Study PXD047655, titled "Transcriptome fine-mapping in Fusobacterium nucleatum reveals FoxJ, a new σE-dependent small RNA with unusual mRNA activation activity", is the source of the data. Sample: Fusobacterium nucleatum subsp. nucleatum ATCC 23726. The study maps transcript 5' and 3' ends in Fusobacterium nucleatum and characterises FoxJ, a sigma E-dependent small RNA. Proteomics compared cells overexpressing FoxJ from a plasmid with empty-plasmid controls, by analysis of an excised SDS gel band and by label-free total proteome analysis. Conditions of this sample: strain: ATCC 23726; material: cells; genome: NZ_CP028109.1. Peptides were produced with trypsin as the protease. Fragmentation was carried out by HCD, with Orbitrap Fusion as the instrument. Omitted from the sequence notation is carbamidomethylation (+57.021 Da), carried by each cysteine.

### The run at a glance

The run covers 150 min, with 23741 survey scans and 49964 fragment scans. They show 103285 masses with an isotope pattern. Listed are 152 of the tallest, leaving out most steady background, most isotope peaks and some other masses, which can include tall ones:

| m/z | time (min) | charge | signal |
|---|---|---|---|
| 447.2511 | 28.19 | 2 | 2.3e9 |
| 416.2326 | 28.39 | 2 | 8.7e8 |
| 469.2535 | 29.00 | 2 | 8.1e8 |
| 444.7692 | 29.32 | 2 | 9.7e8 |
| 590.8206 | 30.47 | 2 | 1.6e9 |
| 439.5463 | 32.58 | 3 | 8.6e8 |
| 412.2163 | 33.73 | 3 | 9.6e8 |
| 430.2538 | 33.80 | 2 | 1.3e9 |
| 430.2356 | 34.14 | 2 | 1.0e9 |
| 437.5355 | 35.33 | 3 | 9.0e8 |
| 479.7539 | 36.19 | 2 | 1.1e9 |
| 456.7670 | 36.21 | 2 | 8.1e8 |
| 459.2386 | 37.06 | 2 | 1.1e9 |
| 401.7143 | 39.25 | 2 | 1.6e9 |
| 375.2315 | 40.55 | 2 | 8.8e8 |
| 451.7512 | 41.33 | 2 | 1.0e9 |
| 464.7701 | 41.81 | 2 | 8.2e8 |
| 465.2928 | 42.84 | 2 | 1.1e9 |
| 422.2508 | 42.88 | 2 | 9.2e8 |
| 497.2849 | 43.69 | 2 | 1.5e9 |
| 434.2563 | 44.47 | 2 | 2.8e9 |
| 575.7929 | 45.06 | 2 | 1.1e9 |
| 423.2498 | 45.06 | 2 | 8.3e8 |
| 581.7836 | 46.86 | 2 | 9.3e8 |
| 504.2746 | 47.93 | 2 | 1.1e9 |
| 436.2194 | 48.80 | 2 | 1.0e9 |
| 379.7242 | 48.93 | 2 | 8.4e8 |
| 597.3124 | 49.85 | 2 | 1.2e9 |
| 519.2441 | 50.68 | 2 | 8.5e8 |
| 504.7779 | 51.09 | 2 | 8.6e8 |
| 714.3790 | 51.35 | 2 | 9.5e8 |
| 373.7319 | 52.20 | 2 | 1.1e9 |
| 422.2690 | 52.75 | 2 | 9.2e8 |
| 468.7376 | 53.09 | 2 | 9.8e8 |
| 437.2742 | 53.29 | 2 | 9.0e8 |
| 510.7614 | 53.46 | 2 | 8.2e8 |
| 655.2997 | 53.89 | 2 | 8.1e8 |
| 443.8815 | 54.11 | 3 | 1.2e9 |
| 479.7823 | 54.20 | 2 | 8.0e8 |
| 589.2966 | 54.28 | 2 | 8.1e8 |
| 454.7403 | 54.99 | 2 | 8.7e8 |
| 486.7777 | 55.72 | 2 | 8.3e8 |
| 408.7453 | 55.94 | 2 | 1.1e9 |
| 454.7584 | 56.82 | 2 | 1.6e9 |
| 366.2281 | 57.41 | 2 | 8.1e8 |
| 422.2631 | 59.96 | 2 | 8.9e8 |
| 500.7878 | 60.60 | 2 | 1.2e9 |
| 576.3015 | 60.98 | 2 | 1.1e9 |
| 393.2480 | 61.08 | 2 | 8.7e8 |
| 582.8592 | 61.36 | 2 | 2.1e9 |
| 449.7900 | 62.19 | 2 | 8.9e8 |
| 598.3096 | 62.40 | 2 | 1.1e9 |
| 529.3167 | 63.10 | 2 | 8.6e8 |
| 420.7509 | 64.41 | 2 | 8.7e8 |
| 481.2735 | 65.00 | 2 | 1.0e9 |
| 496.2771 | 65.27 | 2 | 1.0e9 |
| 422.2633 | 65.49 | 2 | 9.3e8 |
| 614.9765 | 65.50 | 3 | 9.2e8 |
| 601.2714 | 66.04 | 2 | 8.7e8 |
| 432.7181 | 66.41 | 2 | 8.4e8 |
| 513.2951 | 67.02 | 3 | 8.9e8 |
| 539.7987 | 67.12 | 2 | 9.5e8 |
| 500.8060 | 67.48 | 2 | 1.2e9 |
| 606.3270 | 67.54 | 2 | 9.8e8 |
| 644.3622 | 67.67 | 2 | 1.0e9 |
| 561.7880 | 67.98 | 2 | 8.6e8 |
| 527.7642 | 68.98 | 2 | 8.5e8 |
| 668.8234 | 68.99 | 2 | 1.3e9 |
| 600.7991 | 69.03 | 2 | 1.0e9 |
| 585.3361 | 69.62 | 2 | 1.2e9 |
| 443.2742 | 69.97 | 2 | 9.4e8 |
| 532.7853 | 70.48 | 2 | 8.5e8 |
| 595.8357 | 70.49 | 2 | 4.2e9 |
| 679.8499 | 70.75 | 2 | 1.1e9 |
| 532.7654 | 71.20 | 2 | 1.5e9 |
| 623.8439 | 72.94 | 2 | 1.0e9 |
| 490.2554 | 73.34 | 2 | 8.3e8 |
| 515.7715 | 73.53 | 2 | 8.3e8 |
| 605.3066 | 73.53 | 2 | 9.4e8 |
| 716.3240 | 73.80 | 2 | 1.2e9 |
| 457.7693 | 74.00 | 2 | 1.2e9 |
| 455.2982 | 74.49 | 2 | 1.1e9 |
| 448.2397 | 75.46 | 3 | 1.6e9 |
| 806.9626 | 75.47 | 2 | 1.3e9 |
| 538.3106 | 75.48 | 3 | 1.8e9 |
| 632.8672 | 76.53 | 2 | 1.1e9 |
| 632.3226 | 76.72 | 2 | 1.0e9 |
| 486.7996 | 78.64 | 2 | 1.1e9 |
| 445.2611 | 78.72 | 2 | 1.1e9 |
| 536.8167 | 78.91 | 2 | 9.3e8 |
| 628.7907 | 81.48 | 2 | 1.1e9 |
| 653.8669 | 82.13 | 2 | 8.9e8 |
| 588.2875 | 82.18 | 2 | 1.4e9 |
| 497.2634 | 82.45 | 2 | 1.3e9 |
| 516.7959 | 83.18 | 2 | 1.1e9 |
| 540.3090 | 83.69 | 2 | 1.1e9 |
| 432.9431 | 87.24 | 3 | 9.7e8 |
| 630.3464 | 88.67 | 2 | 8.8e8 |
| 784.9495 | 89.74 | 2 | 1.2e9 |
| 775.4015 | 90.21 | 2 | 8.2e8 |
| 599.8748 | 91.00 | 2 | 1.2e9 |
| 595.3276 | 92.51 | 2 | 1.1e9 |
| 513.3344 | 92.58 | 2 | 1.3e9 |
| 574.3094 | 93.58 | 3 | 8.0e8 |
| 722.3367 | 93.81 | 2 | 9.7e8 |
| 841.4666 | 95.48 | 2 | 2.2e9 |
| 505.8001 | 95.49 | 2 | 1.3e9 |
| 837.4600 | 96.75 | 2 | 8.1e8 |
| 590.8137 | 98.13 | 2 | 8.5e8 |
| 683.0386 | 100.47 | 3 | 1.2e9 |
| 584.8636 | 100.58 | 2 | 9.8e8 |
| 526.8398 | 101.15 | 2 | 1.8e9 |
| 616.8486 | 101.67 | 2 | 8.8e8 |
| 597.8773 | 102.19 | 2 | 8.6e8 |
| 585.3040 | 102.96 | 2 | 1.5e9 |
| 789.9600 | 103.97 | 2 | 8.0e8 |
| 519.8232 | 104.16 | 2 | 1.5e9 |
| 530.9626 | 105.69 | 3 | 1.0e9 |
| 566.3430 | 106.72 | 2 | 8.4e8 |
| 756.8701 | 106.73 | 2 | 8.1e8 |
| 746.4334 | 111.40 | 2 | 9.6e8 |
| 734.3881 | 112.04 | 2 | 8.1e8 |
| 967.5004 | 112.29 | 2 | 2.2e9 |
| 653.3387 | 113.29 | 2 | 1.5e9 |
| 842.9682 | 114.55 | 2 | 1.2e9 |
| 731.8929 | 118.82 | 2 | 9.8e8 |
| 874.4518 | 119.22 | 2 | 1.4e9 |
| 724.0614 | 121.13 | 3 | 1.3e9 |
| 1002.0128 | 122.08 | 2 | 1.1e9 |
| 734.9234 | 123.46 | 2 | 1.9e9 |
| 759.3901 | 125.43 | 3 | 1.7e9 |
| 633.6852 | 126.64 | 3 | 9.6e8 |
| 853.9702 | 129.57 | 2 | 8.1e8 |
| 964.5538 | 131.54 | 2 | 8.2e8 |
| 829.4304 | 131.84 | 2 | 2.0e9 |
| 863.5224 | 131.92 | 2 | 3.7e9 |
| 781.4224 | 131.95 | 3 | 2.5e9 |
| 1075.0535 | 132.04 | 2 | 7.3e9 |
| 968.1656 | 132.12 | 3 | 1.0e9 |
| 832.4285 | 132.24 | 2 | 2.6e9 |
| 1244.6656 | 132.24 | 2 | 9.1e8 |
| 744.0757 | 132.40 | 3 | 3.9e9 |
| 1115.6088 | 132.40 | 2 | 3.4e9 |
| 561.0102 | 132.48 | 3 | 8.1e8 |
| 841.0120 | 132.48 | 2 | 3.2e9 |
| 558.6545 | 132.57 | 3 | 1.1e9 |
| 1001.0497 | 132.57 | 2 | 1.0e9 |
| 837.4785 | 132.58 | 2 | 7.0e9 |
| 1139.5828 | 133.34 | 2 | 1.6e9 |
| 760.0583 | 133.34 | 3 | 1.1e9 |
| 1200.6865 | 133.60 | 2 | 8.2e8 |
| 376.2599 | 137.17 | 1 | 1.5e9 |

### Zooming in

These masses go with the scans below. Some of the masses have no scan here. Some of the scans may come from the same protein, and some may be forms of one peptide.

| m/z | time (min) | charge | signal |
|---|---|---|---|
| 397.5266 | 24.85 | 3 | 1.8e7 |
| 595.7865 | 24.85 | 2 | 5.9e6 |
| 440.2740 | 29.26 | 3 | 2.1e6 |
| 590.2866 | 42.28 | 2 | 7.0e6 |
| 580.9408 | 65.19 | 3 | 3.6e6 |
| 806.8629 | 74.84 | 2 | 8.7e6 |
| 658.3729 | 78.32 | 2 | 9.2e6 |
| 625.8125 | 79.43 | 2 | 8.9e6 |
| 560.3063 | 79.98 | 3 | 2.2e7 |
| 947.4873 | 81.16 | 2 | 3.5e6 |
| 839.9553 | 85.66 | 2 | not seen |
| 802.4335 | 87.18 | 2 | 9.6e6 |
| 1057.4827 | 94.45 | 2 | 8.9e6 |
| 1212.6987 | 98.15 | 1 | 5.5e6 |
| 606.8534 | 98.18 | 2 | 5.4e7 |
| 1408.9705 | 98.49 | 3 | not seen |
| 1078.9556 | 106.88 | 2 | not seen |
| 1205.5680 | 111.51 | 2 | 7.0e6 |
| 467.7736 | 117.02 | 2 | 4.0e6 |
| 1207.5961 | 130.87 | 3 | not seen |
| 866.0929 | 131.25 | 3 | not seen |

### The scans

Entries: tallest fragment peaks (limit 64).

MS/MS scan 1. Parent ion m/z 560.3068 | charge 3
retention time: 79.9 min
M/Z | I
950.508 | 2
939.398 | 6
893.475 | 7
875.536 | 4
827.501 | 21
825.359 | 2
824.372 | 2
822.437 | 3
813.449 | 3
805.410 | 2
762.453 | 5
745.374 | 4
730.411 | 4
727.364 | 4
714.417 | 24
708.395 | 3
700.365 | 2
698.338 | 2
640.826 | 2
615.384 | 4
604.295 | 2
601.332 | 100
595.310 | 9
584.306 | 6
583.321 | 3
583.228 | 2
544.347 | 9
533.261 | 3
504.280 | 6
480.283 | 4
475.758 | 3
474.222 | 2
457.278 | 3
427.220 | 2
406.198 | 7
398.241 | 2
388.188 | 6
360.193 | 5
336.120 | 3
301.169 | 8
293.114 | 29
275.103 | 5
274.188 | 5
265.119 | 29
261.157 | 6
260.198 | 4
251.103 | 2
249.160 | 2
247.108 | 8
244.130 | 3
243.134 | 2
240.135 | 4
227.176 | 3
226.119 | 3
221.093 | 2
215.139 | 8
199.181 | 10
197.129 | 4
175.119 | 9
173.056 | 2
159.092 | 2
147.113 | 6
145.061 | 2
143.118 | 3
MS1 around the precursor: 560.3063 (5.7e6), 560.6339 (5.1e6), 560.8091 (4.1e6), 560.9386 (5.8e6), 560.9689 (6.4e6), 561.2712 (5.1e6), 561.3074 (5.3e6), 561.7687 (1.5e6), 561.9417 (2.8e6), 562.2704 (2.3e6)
What it could be: {"KTDEIGTLNLNGYIK": 0.90}
Protein: Efflux transporter, RND family, MFP subunit (HMPREF0397_1343, D5RDQ8)
Fragment annotation:
ion	m/z
y_1+	147.113
b_7-H2O+	727.364
y_4+	480.283
y_2+	260.198
b_7+	745.374
b_4+	474.222
Likely interfering peptide: EIYGADGVIFAPATKK (3+), giving b_2+ 243.134, b_3+ 406.198, y_5+ 544.347, y_6+ 615.384, y_7+ 762.453, y_8+ 875.536

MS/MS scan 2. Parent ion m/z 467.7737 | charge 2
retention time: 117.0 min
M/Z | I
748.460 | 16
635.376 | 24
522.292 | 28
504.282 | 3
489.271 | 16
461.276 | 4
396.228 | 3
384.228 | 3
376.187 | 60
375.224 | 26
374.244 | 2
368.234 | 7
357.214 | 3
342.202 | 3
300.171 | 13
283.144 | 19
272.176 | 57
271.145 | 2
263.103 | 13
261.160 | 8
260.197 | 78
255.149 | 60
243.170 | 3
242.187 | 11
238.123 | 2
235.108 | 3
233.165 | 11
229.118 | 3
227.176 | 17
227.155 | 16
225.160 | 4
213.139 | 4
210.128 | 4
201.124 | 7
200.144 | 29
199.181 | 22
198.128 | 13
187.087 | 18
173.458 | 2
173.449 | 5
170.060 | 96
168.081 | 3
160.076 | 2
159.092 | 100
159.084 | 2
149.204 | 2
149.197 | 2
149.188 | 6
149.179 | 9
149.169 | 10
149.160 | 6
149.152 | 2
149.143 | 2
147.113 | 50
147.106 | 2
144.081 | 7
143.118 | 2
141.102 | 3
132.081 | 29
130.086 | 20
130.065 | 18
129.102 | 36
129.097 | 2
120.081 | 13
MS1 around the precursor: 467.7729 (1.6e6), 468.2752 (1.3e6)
What it could be: {"WLIFDLK": 0.99}
Protein: Uncharacterized protein (HMPREF0397_1773, D5REY8)
Fragment annotation:
ion	m/z
W immonium	159.092
y_2+	260.197
IFD internal	376.187
a_2+	272.176
y_1+	147.113
y_1-H2O+	129.102
y_4+	522.292
y_3+	375.224
y_5+	635.376
LI-CO internal	199.181
y_1-NH3+	130.086
LI internal	227.176
LIFD internal	489.271
y_6+	748.460
FD internal	263.103
F immonium	120.081
b_2+	300.171
y_2-H2O+	242.187
IF-CO internal	233.165
IF internal	261.160
DL-CO internal	201.124
y_3-H2O+	357.214
FD-CO internal	235.108
DL internal	229.118
y_4-H2O+	504.282
y_2-NH3+	243.170
LIF internal	374.244

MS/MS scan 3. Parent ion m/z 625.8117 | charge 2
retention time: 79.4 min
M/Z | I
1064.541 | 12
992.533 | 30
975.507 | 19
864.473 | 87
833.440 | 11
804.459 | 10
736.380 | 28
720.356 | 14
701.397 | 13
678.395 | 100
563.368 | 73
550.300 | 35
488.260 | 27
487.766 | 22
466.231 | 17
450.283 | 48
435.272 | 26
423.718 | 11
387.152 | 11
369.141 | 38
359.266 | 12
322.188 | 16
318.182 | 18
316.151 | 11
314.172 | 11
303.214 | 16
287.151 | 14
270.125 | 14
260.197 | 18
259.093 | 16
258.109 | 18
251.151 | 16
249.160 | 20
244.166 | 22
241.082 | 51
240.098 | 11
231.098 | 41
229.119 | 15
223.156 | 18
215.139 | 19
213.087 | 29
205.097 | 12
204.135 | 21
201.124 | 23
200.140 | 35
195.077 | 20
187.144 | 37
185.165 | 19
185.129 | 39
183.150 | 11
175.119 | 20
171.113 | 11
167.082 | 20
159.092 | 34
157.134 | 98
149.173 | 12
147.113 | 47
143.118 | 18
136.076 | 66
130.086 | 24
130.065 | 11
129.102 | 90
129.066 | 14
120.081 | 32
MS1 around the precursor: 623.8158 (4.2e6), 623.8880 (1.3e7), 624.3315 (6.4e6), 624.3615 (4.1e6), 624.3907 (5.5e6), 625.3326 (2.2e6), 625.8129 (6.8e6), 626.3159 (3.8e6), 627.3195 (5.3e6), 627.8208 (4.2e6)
What it could be: {"EEQWDIFRK": 0.99}
Protein: Hydrolase, TatD family (tatD, D5RCA4)
Fragment annotation:
ion	m/z
y_5+	678.395
y_1-H2O+	129.102
y_6+	864.473
y_4+	563.368
b_2-H2O+	241.082
y_3+	450.283
y_1+	147.113
a_2+	231.098
b_3-H2O+	369.141
W immonium	159.092
F immonium	120.081
y_7+	992.533
y_7-NH3++	488.260
y_1-NH3+	130.086
DI-CO internal	201.124
y_7-H2O++	487.766
y_7-NH3+	975.507
EQ internal	258.109
b_2+	259.093
y_2+	303.214
DI internal	229.119
EQ-H2O internal	240.098
b_3+	387.152

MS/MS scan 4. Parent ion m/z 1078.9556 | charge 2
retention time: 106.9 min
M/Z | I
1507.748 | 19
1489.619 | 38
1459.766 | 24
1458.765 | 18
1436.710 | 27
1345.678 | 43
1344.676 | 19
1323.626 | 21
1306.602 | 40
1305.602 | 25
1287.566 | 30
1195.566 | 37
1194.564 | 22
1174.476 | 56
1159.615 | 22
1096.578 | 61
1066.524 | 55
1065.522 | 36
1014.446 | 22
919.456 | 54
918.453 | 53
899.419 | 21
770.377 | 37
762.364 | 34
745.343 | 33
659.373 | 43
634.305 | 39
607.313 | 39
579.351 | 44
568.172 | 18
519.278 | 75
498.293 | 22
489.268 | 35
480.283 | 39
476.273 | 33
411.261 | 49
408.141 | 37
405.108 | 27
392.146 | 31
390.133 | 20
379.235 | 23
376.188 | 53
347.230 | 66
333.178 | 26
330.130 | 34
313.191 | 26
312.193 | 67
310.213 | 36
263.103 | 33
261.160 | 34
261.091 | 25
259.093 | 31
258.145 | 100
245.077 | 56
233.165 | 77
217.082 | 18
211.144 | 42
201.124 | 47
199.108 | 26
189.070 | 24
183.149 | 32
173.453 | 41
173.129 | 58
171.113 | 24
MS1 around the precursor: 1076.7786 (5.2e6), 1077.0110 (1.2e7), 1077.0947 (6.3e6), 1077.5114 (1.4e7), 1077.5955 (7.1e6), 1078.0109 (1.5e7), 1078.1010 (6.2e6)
What it could be: {"LFDEYSDICDEYMESLK": 0.99}
Protein: DUF1963 domain-containing protein (HMPREF0397_0534, D5RBE9)
Fragment annotation:
ion	m/z
a_2+	233.165
y_3+	347.230
y_9+	1174.476
b_3+	376.188
y_5+	607.313
y_12+	1489.619
DEY internal	408.141
y_6+	770.377
b_2+	261.160
y_4+	476.273
FDE internal	392.146
y_10+	1287.566
CDE internal	405.108
y_8+	1014.446
y_7+	899.419
DEY-H2O internal	390.133
CDEY internal	568.172

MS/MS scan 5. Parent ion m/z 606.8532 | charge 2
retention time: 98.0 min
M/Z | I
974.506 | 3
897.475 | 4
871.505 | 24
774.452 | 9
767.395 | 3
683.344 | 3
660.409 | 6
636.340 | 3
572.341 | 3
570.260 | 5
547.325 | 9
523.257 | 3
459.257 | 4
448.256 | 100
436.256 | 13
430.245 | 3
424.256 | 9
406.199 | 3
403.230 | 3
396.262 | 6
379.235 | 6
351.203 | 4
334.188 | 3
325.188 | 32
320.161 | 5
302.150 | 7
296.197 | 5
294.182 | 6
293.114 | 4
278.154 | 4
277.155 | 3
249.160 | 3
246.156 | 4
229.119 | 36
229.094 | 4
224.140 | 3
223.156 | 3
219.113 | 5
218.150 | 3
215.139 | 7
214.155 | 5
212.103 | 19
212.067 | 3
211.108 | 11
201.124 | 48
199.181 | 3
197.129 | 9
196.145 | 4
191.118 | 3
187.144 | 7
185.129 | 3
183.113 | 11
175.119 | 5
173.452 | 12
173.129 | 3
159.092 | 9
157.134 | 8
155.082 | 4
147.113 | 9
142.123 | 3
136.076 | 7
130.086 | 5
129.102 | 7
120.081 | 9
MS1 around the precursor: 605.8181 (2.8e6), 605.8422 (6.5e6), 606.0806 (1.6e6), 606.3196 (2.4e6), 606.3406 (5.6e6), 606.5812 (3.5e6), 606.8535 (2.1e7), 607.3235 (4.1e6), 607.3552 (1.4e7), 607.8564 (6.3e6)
What it could be: {"EVIPNLVPGFK": 0.99}
Protein: Efflux transporter, RND family, MFP subunit (HMPREF0397_1343, D5RDQ8)
Fragment annotation:
ion	m/z
y_4+	448.256
a_2+	201.124
b_2+	229.119
IPN internal	325.188
y_8+	871.505
PN internal	212.103
y_8++	436.256
b_2-H2O+	211.108
y_7+	774.452
F immonium	120.081
VIPN internal	424.256
y_1+	147.113
VP internal	197.129
y_5+	547.325
y_1-H2O+	129.102
PGF internal	302.150
y_6+	660.409
y_2+	294.182
y_1-NH3+	130.086
y_3+	351.203
PG internal	155.082
y_4-H2O+	430.245
y_2-NH3+	277.155

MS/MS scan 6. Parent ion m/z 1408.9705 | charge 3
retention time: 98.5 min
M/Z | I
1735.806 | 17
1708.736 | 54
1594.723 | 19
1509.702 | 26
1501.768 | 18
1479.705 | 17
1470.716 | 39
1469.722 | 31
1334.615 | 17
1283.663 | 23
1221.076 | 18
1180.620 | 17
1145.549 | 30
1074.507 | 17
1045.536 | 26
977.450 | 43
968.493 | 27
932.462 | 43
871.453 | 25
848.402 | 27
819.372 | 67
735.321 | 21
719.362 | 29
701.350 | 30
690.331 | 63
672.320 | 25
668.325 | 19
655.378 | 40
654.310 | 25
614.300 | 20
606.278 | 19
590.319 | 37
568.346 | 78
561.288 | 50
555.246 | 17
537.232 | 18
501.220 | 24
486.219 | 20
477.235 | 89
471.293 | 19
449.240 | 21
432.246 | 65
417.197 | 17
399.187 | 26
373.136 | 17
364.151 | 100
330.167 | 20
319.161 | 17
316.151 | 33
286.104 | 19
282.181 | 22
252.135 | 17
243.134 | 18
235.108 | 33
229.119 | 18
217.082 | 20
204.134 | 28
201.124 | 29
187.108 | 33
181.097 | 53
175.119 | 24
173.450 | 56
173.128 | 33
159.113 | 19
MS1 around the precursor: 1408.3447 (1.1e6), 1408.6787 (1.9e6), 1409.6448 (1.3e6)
What it could be: none found

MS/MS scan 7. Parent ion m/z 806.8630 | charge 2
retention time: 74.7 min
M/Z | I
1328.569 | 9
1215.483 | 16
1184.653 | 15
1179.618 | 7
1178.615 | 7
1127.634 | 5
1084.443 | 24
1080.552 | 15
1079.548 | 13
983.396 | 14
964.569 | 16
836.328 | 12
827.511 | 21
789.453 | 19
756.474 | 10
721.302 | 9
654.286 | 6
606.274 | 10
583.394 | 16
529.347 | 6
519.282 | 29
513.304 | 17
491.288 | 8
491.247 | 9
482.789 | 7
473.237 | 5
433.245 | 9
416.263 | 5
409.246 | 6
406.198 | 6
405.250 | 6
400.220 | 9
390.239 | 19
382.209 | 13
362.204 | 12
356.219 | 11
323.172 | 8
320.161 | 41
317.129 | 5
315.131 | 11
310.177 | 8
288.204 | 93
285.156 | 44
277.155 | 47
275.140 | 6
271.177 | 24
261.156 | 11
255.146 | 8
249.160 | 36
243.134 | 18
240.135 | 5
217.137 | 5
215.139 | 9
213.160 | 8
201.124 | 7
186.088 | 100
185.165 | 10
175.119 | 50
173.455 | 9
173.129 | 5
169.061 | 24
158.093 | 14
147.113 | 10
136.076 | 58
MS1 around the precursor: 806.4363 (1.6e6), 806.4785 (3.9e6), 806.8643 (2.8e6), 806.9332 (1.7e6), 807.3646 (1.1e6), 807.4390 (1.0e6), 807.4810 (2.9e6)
What it could be: {"GQVLMTFDDDETNK": 0.99}
Protein: Efflux transporter, RND family, MFP subunit (HMPREF0397_1343, D5RDQ8)
Fragment annotation:
ion	m/z
b_2+	186.088
b_3+	285.156
b_2-NH3+	169.061
y_9+	1084.443
y_10+	1215.483
y_8+	983.396
a_2+	158.093
y_3+	362.204
y_7+	836.328
y_2+	261.156
y_5+	606.274
y_1+	147.113
y_6+	721.302
y_11+	1328.569
y_4+	491.247
y_4-H2O+	473.237
Likely interfering peptide: GVYLVGNSAQNVVYK (2+), giving y_2+ 310.177, b_3+ 320.161, y_3+ 409.246, b_4+ 433.245, y_10+ 1079.548, y_11+ 1178.615

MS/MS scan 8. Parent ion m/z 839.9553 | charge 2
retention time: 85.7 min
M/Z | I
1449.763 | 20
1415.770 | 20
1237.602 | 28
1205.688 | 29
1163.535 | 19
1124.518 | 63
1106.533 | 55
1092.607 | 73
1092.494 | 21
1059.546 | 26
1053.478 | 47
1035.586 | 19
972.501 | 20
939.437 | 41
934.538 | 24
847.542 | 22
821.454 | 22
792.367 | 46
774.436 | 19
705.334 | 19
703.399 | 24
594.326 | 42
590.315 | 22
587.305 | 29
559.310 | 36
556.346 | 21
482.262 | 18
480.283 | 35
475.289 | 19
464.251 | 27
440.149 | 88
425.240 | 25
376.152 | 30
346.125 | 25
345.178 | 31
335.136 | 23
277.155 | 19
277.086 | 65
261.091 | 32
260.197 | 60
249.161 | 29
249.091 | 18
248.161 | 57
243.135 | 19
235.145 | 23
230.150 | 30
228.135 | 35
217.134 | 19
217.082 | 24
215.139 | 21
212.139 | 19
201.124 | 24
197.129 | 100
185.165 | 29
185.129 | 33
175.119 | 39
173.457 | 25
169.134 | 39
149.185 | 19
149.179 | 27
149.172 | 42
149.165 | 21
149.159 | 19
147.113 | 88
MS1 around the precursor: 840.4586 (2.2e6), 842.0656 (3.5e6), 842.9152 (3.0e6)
The same neutral mass as scan 1, in a different charge state, but 6 min later. Shared peaks include scan 1's y_1+, y_2+ and y_4+.
What it could be: {"KTDEIGTLNLNGYIK": 0.99}
Protein: Efflux transporter, RND family, MFP subunit (HMPREF0397_1343, D5RDQ8)
Fragment annotation:
ion	m/z
y_1+	147.113
y_10+	1092.607
y_2+	260.197
y_5+	594.326
a_5+	559.310
y_4+	480.283
b_3+	345.178
b_2+	230.150
b_5+	587.305
y_11+	1205.688
TDE internal	346.125
y_8+	934.538
NGY internal	335.136
y_7+	821.454
b_9+	972.501
y_13+	1449.763
b_2-H2O+	212.139
y_9+	1035.586

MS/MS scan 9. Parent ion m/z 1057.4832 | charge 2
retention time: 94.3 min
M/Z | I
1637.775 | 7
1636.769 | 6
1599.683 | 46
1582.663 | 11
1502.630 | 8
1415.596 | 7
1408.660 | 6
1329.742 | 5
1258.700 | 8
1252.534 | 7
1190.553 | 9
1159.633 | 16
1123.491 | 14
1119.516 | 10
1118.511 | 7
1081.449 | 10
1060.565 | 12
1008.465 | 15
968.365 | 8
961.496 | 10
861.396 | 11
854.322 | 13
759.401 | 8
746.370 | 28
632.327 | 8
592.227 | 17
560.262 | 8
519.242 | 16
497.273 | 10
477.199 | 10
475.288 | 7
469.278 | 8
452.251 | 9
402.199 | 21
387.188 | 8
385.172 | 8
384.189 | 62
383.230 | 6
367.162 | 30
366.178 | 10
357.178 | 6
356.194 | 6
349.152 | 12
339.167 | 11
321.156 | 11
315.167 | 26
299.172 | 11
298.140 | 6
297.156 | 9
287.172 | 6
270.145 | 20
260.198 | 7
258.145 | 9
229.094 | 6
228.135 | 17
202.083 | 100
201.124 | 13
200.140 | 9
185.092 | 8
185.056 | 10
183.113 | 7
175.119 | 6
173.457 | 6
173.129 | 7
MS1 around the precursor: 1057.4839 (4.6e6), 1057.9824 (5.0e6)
What it could be: {"SNISLPSYEDFDNLNEEK": 0.99}
Protein: DUF1963 domain-containing protein (HMPREF0397_0534, D5RBE9)
Fragment annotation:
ion	m/z
b_2+	202.083
b_4-H2O+	384.189
y_13+	1599.683
y_6+	746.370
b_3+	315.167
b_4+	402.199
NI internal	228.135
PSYED internal	592.227
y_4+	519.242
y_8+	1008.465
y_9+	1123.491
IS internal	201.124
y_13-NH3+	1582.663
LNE-H2O internal	339.167
y_7+	861.396
b_5-H2O+	497.273
PSYE internal	477.199
b_2-NH3+	185.056
y_2-H2O+	258.145
b_3-H2O+	297.156
NI-CO internal	200.140
b_4-NH3+	385.172
PS internal	185.092
y_3-H2O+	387.188
y_5+	632.327
y_12+	1502.630
IS-CO internal	173.129
y_10+	1252.534
IS-H2O internal	183.113
y_11+	1415.596
LNE internal	357.178
a_3+	287.172
b_3-NH3+	298.140

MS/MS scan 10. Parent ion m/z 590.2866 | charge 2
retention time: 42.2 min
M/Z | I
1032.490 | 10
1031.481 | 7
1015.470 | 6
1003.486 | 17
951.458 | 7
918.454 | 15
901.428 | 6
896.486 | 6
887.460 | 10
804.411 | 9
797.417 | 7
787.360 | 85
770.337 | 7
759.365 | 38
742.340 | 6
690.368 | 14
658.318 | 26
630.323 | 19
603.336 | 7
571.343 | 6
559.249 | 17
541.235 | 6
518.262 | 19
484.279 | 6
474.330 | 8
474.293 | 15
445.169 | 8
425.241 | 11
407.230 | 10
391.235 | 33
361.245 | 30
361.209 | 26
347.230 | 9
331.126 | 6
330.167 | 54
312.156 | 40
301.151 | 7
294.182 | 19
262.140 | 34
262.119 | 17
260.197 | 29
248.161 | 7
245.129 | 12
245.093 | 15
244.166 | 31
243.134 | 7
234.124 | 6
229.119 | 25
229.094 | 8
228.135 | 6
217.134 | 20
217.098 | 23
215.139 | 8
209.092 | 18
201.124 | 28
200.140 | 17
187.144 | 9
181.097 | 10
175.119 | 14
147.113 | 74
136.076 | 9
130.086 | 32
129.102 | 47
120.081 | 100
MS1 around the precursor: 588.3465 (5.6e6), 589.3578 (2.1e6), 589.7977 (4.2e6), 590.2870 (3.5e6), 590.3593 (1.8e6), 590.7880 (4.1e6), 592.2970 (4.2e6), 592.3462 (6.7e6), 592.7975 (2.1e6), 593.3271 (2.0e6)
What it could be: {"FNNNSEIVDK": 0.99}
Protein: DUF1963 domain-containing protein (HMPREF0397_0534, D5RBE9)
Fragment annotation:
ion	m/z
F immonium	120.081
y_1+	147.113
SEI internal	330.167
y_1-H2O+	129.102
SEI-H2O internal	312.156
y_2+	262.140
y_1-NH3+	130.086
y_3+	361.209
b_2+	262.119
y_4+	474.293
b_2-NH3+	245.093
y_8+	918.454
y_6+	690.368
y_9+	1032.490
y_7+	804.411
NNSE internal	445.169
y_5+	603.336
y_9-NH3+	1015.470
y_8-NH3+	901.428
a_2+	234.124
NSE internal	331.126

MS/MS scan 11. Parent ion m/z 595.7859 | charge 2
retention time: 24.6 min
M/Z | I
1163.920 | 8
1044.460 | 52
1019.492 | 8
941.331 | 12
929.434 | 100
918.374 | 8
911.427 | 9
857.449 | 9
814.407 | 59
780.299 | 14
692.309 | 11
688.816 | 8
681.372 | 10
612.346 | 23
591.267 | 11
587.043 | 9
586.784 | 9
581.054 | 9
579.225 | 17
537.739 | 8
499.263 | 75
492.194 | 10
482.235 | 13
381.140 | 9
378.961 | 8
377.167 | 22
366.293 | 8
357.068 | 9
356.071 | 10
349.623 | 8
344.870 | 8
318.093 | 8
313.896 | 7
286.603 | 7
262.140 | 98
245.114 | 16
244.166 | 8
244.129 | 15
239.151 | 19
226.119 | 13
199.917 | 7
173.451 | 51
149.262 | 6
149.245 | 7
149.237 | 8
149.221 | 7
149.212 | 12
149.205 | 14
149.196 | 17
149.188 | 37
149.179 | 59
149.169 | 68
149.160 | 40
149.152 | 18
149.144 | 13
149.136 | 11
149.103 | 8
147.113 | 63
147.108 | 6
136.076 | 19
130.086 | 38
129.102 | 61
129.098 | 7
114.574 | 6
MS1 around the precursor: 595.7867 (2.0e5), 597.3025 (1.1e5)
What it could be: {"VRQDISDDDK": 0.99}
Protein: Efflux transporter, RND family, MFP subunit (HMPREF0397_1343, D5RDQ8)
Fragment annotation:
ion	m/z
b_8+	929.434
y_2+	262.140
b_4+	499.263
y_1+	147.113
y_1-H2O+	129.102
b_7+	814.407
b_9+	1044.460
y_1-NH3+	130.086
b_5+	612.346
y_3+	377.167
b_2-NH3+	239.151
y_5+	579.225
y_2-NH3+	245.114
y_2-H2O+	244.129
b_4-NH3+	482.235
y_6+	692.309
b_6-H2O+	681.372
y_4+	492.194
prec-H2O++	586.784
b_8-H2O+	911.427
y_9-NH3++	537.739
SDD internal	318.093
y_8-NH3+	918.374

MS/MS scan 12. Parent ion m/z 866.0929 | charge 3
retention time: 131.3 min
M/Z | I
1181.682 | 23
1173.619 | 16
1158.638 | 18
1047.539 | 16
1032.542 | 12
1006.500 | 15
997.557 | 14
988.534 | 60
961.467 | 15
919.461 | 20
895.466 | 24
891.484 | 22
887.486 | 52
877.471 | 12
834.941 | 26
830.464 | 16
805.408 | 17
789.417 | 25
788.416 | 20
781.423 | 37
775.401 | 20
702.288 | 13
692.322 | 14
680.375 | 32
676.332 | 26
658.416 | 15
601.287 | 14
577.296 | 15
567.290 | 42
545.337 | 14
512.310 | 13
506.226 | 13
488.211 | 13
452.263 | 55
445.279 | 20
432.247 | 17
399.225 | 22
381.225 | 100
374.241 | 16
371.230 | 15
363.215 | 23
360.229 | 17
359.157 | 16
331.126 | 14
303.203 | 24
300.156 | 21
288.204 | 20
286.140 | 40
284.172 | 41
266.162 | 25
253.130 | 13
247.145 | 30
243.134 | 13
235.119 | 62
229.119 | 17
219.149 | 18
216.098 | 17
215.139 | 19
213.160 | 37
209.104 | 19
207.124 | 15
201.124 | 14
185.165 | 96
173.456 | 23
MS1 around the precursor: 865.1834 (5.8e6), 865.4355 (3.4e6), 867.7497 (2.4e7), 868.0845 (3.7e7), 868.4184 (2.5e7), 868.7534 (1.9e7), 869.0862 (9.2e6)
What it could be: {"AQENYLVDTDSSLLEIIDSSDLR": 0.60}
Protein: Efflux transporter, RND family, MFP subunit (HMPREF0397_1343, D5RDQ8), if the peptide is right
Fragment annotation:
ion	m/z
y_2+	288.204
y_7+	805.408
y_9+	1047.539
y_5+	577.296
y_6+	692.322
Likely interfering peptide: FVLIAGPCVMESQELMDEVAGGIK (3+), giving b_2+ 247.145, b_3+ 360.229, y_4+ 374.241, y_5+ 445.279, y_8+ 788.416, y_9+ 919.461, y_10+ 1032.542

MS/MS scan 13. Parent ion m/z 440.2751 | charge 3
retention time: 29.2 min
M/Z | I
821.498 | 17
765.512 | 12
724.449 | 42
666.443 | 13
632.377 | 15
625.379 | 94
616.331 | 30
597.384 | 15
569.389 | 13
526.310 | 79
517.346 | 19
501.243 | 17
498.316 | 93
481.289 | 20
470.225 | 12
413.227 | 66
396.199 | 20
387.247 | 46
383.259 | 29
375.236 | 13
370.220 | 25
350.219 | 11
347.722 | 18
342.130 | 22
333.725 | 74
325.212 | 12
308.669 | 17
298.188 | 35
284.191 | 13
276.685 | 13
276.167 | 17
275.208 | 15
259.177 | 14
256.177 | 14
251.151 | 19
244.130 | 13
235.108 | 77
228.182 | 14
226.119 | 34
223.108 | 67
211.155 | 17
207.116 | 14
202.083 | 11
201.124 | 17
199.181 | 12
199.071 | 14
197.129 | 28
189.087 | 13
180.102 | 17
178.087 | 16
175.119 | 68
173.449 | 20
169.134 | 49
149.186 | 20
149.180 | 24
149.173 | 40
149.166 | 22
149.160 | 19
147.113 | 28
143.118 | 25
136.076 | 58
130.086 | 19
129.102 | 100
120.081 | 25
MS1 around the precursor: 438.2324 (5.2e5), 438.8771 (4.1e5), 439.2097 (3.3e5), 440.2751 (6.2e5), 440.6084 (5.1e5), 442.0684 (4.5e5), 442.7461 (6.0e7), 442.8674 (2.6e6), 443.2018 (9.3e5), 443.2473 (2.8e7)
What it could be: {"RVNKPVVIHTR": 0.99}
Protein: Hydrolase, TatD family (tatD, D5RCA4)
Fragment annotation:
ion	m/z
y_5+	625.379
b_4+	498.316
y_4+	526.310
y_1+	175.119
y_3+	413.227
y_6+	724.449
b_5++	298.188
b_3+	370.220
b_2-NH3++	120.081
y_3-NH3+	396.199
b_4-NH3+	481.289
b_6++	347.722
y_7+	821.498
y_2+	276.167
y_3++	207.116
b_2+	256.177
a_2+	228.182
VIH internal	350.219

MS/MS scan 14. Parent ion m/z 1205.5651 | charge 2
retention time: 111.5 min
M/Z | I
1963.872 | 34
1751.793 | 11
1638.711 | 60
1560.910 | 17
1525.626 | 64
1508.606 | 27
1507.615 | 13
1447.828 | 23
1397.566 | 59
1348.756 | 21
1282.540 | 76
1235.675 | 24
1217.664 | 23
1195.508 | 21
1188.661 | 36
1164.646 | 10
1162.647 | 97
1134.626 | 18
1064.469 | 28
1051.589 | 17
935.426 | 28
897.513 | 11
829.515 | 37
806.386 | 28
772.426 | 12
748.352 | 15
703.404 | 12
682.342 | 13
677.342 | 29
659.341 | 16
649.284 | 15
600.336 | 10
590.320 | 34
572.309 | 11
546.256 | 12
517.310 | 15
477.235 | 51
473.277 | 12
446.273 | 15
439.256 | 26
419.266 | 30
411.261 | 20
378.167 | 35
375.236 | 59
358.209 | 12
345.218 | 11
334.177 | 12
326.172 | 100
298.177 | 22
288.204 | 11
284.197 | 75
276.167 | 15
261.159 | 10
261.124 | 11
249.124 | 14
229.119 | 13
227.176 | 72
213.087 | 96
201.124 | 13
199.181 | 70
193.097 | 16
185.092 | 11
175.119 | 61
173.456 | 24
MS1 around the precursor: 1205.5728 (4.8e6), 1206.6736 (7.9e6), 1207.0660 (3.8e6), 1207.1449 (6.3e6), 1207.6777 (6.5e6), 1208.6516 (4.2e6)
What it could be: {"LLGYPDIIQDSMEEECAAVTR": 0.99}
Protein: DUF1963 domain-containing protein (HMPREF0397_0534, D5RBE9)
Fragment annotation:
ion	m/z
PDI internal	326.172
PD internal	213.087
y_11+	1282.540
b_3+	284.197
b_2+	227.176
a_2+	199.181
y_13+	1525.626
y_1+	175.119
y_14+	1638.711
y_12+	1397.566
y_3+	375.236
y_17+	1963.872
y_6+	677.342
y_7+	806.386
y_9+	1064.469
y_8+	935.426
y_13-NH3+	1508.606
PDII internal	439.256
y_10+	1195.508
b_6+	659.341
y_4+	446.273
y_5+	517.310
y_2+	276.167
DI internal	229.119
VT internal	201.124
y_13-H2O+	1507.615
PDIIQD internal	682.342
LGY internal	334.177
b_7+	772.426
y_3-NH3+	358.209
y_15+	1751.793
PD-CO internal	185.092
YP internal	261.124

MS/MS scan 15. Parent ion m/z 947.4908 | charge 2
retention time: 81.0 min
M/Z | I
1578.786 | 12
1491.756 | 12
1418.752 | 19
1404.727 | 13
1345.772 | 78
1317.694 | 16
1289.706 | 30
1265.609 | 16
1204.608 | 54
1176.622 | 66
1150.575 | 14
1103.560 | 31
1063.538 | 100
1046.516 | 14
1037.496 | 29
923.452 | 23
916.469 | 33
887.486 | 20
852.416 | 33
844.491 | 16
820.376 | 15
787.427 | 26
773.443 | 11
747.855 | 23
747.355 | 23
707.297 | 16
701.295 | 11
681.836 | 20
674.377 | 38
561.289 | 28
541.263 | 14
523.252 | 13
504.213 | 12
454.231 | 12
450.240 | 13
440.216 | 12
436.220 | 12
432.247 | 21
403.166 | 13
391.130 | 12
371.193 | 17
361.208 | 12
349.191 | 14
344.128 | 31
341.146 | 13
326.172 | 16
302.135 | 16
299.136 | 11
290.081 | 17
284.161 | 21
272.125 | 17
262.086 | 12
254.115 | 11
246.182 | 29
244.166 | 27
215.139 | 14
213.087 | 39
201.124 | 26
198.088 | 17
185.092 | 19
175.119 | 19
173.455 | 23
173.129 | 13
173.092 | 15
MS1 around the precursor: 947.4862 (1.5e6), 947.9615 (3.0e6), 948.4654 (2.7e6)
What it could be: {"LSTTSSLTSENVLEADVK": 0.99}
Protein: Efflux transporter, RND family, MFP subunit (HMPREF0397_1343, D5RDQ8)
Fragment annotation:
ion	m/z
y_11+	1204.608
y_6+	674.377
y_10+	1103.560
y_2+	246.182
y_5+	561.289
b_2+	201.124
b_3-H2O+	284.161
y_4+	432.247
y_8+	887.486
y_12+	1317.694
y_13+	1404.727
a_2+	173.129
y_3+	361.208
y_14+	1491.756
y_7+	773.443
Likely interfering peptide: GSATCELIFENCRIPK (2+), giving y_2+ 244.166, y_6+ 787.427, y_7+ 916.469, y_8+ 1063.538, y_9+ 1176.622, y_10+ 1289.706, y_11+ 1418.752, y_12+ 1578.786

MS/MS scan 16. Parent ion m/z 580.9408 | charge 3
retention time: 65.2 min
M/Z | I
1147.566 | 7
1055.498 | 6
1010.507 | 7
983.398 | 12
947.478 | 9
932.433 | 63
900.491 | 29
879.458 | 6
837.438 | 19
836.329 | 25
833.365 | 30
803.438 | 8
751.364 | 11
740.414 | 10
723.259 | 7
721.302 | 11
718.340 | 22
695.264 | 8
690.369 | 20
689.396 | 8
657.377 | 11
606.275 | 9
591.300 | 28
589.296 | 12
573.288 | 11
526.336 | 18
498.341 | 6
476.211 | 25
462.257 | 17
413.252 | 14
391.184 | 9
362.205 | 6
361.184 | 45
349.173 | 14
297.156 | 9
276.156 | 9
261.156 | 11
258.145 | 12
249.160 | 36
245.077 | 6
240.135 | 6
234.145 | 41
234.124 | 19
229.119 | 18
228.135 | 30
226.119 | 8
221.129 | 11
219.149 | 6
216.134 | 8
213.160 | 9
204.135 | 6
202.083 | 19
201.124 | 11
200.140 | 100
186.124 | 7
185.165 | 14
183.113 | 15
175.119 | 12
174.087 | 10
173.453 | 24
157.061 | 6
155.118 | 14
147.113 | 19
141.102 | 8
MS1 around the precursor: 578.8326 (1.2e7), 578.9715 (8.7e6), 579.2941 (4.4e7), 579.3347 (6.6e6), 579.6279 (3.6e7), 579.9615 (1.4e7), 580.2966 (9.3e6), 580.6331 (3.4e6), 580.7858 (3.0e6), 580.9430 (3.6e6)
Relative to scan 7, the neutral mass is about 128.09 Da heavier. Shared peaks include that scan's y_1+, y_2+, y_3+, y_5+, y_6+, y_7+ and y_8+. Shifted by that mass: scan 7's b_3+ to 413.252 (b_4+ here).
What it could be: {"KGQVLMTFDDDETNK": 0.99}
Protein: Efflux transporter, RND family, MFP subunit (HMPREF0397_1343, D5RDQ8)
Fragment annotation:
ion	m/z
y_7+	836.329
y_1+	147.113
b_5+	526.336
b_4+	413.252
y_8+	983.398
y_2+	261.156
b_6+	657.377
y_6+	721.302
b_7-H2O+	740.414
y_5+	606.275
b_3-NH3+	297.156
b_2+	186.124
y_3+	362.205
a_5+	498.341

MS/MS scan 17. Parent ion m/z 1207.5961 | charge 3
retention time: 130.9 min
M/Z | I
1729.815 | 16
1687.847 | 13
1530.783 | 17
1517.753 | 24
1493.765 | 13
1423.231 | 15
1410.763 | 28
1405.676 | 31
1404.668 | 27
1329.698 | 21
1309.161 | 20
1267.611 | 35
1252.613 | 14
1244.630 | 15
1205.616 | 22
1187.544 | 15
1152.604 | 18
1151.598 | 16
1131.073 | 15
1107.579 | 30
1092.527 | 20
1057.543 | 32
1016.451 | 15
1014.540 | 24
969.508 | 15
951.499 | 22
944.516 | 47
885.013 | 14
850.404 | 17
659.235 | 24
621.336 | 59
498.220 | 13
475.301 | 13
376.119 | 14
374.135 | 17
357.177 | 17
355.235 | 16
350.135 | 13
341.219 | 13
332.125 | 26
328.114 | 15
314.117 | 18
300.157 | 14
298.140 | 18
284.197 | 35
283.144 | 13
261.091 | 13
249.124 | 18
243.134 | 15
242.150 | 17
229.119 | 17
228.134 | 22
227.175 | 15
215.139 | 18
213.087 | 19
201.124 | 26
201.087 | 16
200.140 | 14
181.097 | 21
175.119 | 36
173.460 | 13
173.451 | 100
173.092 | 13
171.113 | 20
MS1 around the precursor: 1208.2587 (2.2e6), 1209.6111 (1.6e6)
What it could be: {"EAMEDTVNILNEFPDITGILHCYPGSVETAKR via the M+1 peak": 0.75, "EAMEDTVN[+0.9840]ILNEFPDITGILHCYPGSVETAKR": 0.15}
Protein: Hydrolase, TatD family (tatD, D5RCA4)
Fragment annotation, taking the likeliest candidate:
ion	m/z
y_9+	944.516
y_1+	175.119
GIL internal	284.197
y_11+	1267.611
y_19++	1057.543
y_12+ isotope	1405.676
y_10+	1107.579
y_12+	1404.668
b_3+	332.125
y_13+	1517.753
b_6-H2O+	659.235
y_17++	951.499
y_23++	1309.161
b_3-H2O+	314.117
LNE internal	357.177
b_2+	201.087
y_20++	1131.073
MED internal	376.119
y_22++	1252.613
y_4+	475.301
a_2+	173.092
NIL internal	341.219
y_15+	1687.847

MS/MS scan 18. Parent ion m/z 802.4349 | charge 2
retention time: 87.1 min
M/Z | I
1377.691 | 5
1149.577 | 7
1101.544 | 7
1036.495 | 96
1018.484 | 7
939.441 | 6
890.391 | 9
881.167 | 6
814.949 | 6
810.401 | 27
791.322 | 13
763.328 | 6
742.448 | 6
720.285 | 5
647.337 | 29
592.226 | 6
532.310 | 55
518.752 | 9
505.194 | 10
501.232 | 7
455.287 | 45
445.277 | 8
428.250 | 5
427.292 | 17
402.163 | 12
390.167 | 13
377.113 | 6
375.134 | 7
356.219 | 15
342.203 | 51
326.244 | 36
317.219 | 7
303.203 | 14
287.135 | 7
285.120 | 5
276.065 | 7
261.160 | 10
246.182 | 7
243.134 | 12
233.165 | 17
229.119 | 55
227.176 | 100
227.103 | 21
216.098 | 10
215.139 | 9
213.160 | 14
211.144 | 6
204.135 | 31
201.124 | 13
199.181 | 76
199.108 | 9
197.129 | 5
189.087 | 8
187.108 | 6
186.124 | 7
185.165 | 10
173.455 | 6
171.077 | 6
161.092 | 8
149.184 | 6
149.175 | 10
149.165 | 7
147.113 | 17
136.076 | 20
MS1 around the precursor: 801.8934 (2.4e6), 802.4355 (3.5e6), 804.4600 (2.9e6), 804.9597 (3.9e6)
What it could be: {"IIVEIPEYN[+0.9840]SQAVK": 0.99}
Protein: Efflux transporter, RND family, MFP subunit (HMPREF0397_1343, D5RDQ8)
Fragment annotation:
ion	m/z
b_2+	227.176
y_9+	1036.495
a_2+	199.181
VE internal	229.119
y_5+	532.310
IVE internal	342.203
b_4+	455.287
b_3+	326.244
y_6+	647.337
y_7+	810.401
PE internal	227.103
Y immonium	136.076
y_1+	147.113
a_4+	427.292
IV internal	213.160
VE-CO internal	201.124
PEY internal	390.167
EI internal	243.134
N[+0.9840]SQA internal	402.163
SQ internal	216.098
IV-CO internal	185.165
PEYN[+0.9840] internal	505.194
y_9++	518.752
PE-CO internal	199.108
EI-CO internal	215.139
y_4+	445.277
y_3+	317.219
y_10+	1149.577
SQA internal	287.135
y_9-H2O+	1018.484
y_2+	246.182
PEYN[+0.9840]S internal	592.226
y_8+	939.441
IP internal	211.144
y_12+	1377.691
PEYN[+0.9840]SQ internal	720.285
y_4-NH3+	428.250

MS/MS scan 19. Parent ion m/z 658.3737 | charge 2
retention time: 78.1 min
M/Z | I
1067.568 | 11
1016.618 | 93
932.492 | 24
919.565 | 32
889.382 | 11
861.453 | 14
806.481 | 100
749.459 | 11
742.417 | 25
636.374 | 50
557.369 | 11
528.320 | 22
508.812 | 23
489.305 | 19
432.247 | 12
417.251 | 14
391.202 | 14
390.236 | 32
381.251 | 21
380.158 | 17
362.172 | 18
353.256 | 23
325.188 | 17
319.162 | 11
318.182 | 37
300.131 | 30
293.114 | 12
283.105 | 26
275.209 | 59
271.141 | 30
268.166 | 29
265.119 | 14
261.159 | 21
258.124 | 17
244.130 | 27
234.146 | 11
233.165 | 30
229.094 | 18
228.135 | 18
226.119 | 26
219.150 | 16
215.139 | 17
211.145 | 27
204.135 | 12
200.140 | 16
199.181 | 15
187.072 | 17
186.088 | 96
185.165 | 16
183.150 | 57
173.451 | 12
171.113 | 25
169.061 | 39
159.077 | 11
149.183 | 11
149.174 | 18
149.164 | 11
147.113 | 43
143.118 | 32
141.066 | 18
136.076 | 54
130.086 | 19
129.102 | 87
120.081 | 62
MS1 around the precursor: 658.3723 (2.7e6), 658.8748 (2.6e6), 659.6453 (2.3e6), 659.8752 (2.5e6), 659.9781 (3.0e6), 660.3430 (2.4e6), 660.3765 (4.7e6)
What it could be: {"ANNPIGIFVDKK": 0.99}
Protein: Efflux transporter, RND family, MFP subunit (HMPREF0397_1343, D5RDQ8)
Fragment annotation:
ion	m/z
y_7+	806.481
b_2+	186.088
y_9+	1016.618
y_1-H2O+	129.102
F immonium	120.081
y_2+	275.209
PI-CO internal	183.150
y_5+	636.374
y_1+	147.113
b_2-NH3+	169.061
GIF internal	318.182
y_3+	390.236
IG-CO internal	143.118
y_8+	919.565
b_3+	300.131
IF-CO internal	233.165
PIG internal	268.166
DK internal	244.130
PI internal	211.145
b_3-NH3+	283.105
IG internal	171.113
y_9++	508.812
PIGIF internal	528.320
PIGI internal	381.251
IF internal	261.159
y_4+	489.305
y_1-NH3+	130.086
NN internal	229.094
FVD internal	362.172
NPI internal	325.188
b_4-NH3+	380.158
GIFV internal	417.251
y_6+	749.459

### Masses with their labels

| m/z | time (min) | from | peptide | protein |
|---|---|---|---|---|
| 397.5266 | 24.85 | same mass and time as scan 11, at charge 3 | VRQDISDDDK | Efflux transporter, RND family, MFP subunit (D5RDQ8) |
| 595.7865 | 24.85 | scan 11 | VRQDISDDDK | Efflux transporter, RND family, MFP subunit (D5RDQ8) |
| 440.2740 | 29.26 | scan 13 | RVNKPVVIHTR | tatD |
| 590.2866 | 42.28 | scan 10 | FNNNSEIVDK | DUF1963 domain-containing protein (D5RBE9) |
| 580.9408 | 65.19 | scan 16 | KGQVLMTFDDDETNK | Efflux transporter, RND family, MFP subunit (D5RDQ8) |
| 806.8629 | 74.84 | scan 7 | GQVLMTFDDDETNK | Efflux transporter, RND family, MFP subunit (D5RDQ8) |
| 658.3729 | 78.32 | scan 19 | ANNPIGIFVDKK | Efflux transporter, RND family, MFP subunit (D5RDQ8) |
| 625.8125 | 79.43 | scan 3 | EEQWDIFRK | tatD |
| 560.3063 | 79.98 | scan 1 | KTDEIGTLNLNGYIK | Efflux transporter, RND family, MFP subunit (D5RDQ8) |
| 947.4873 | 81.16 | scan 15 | LSTTSSLTSENVLEADVK | Efflux transporter, RND family, MFP subunit (D5RDQ8) |
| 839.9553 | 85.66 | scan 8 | KTDEIGTLNLNGYIK | Efflux transporter, RND family, MFP subunit (D5RDQ8) |
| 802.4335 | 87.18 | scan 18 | IIVEIPEYN[+0.9840]SQAVK | Efflux transporter, RND family, MFP subunit (D5RDQ8) |
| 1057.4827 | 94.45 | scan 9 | SNISLPSYEDFDNLNEEK | DUF1963 domain-containing protein (D5RBE9) |
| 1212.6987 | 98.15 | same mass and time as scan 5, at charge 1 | EVIPNLVPGFK | Efflux transporter, RND family, MFP subunit (D5RDQ8) |
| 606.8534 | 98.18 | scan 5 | EVIPNLVPGFK | Efflux transporter, RND family, MFP subunit (D5RDQ8) |
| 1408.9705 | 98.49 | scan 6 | unlabelled | - |
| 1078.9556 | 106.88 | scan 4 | LFDEYSDICDEYMESLK | DUF1963 domain-containing protein (D5RBE9) |
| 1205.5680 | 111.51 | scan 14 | LLGYPDIIQDSMEEECAAVTR | DUF1963 domain-containing protein (D5RBE9) |
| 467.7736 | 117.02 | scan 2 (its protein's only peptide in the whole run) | WLIFDLK | Uncharacterized protein (D5REY8) (rests on one peptide) |
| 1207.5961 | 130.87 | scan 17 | EAMEDTVNILNEFPDITGILHCYPGSVETAKR via the M+1 peak (uncertain) | tatD |
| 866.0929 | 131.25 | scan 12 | AQENYLVDTDSSLLEIIDSSDLR (uncertain) | Efflux transporter, RND family, MFP subunit (D5RDQ8), if the peptide is right |

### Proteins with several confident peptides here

- Scans 1, 5, 7, 8, 11, 15, 16, 18 and 19: 8 peptides of Efflux transporter, RND family, MFP subunit (HMPREF0397_1343, D5RDQ8). These scans cover residues 47-73, 89-103, 203-216, 223-232, 244-261 and 264-274 of its 380 residues. Scan 12 may belong here too.
- Scans 3, 13 and 17: 3 peptides of Hydrolase, TatD family (tatD, D5RCA4). These scans cover residues 105-113 and 120-162 of its 252 residues.
- Scans 4, 9, 10 and 14: 4 peptides of DUF1963 domain-containing protein (HMPREF0397_0534, D5RBE9). These scans cover residues 25-34, 139-156, 175-191 and 196-216 of its 288 residues.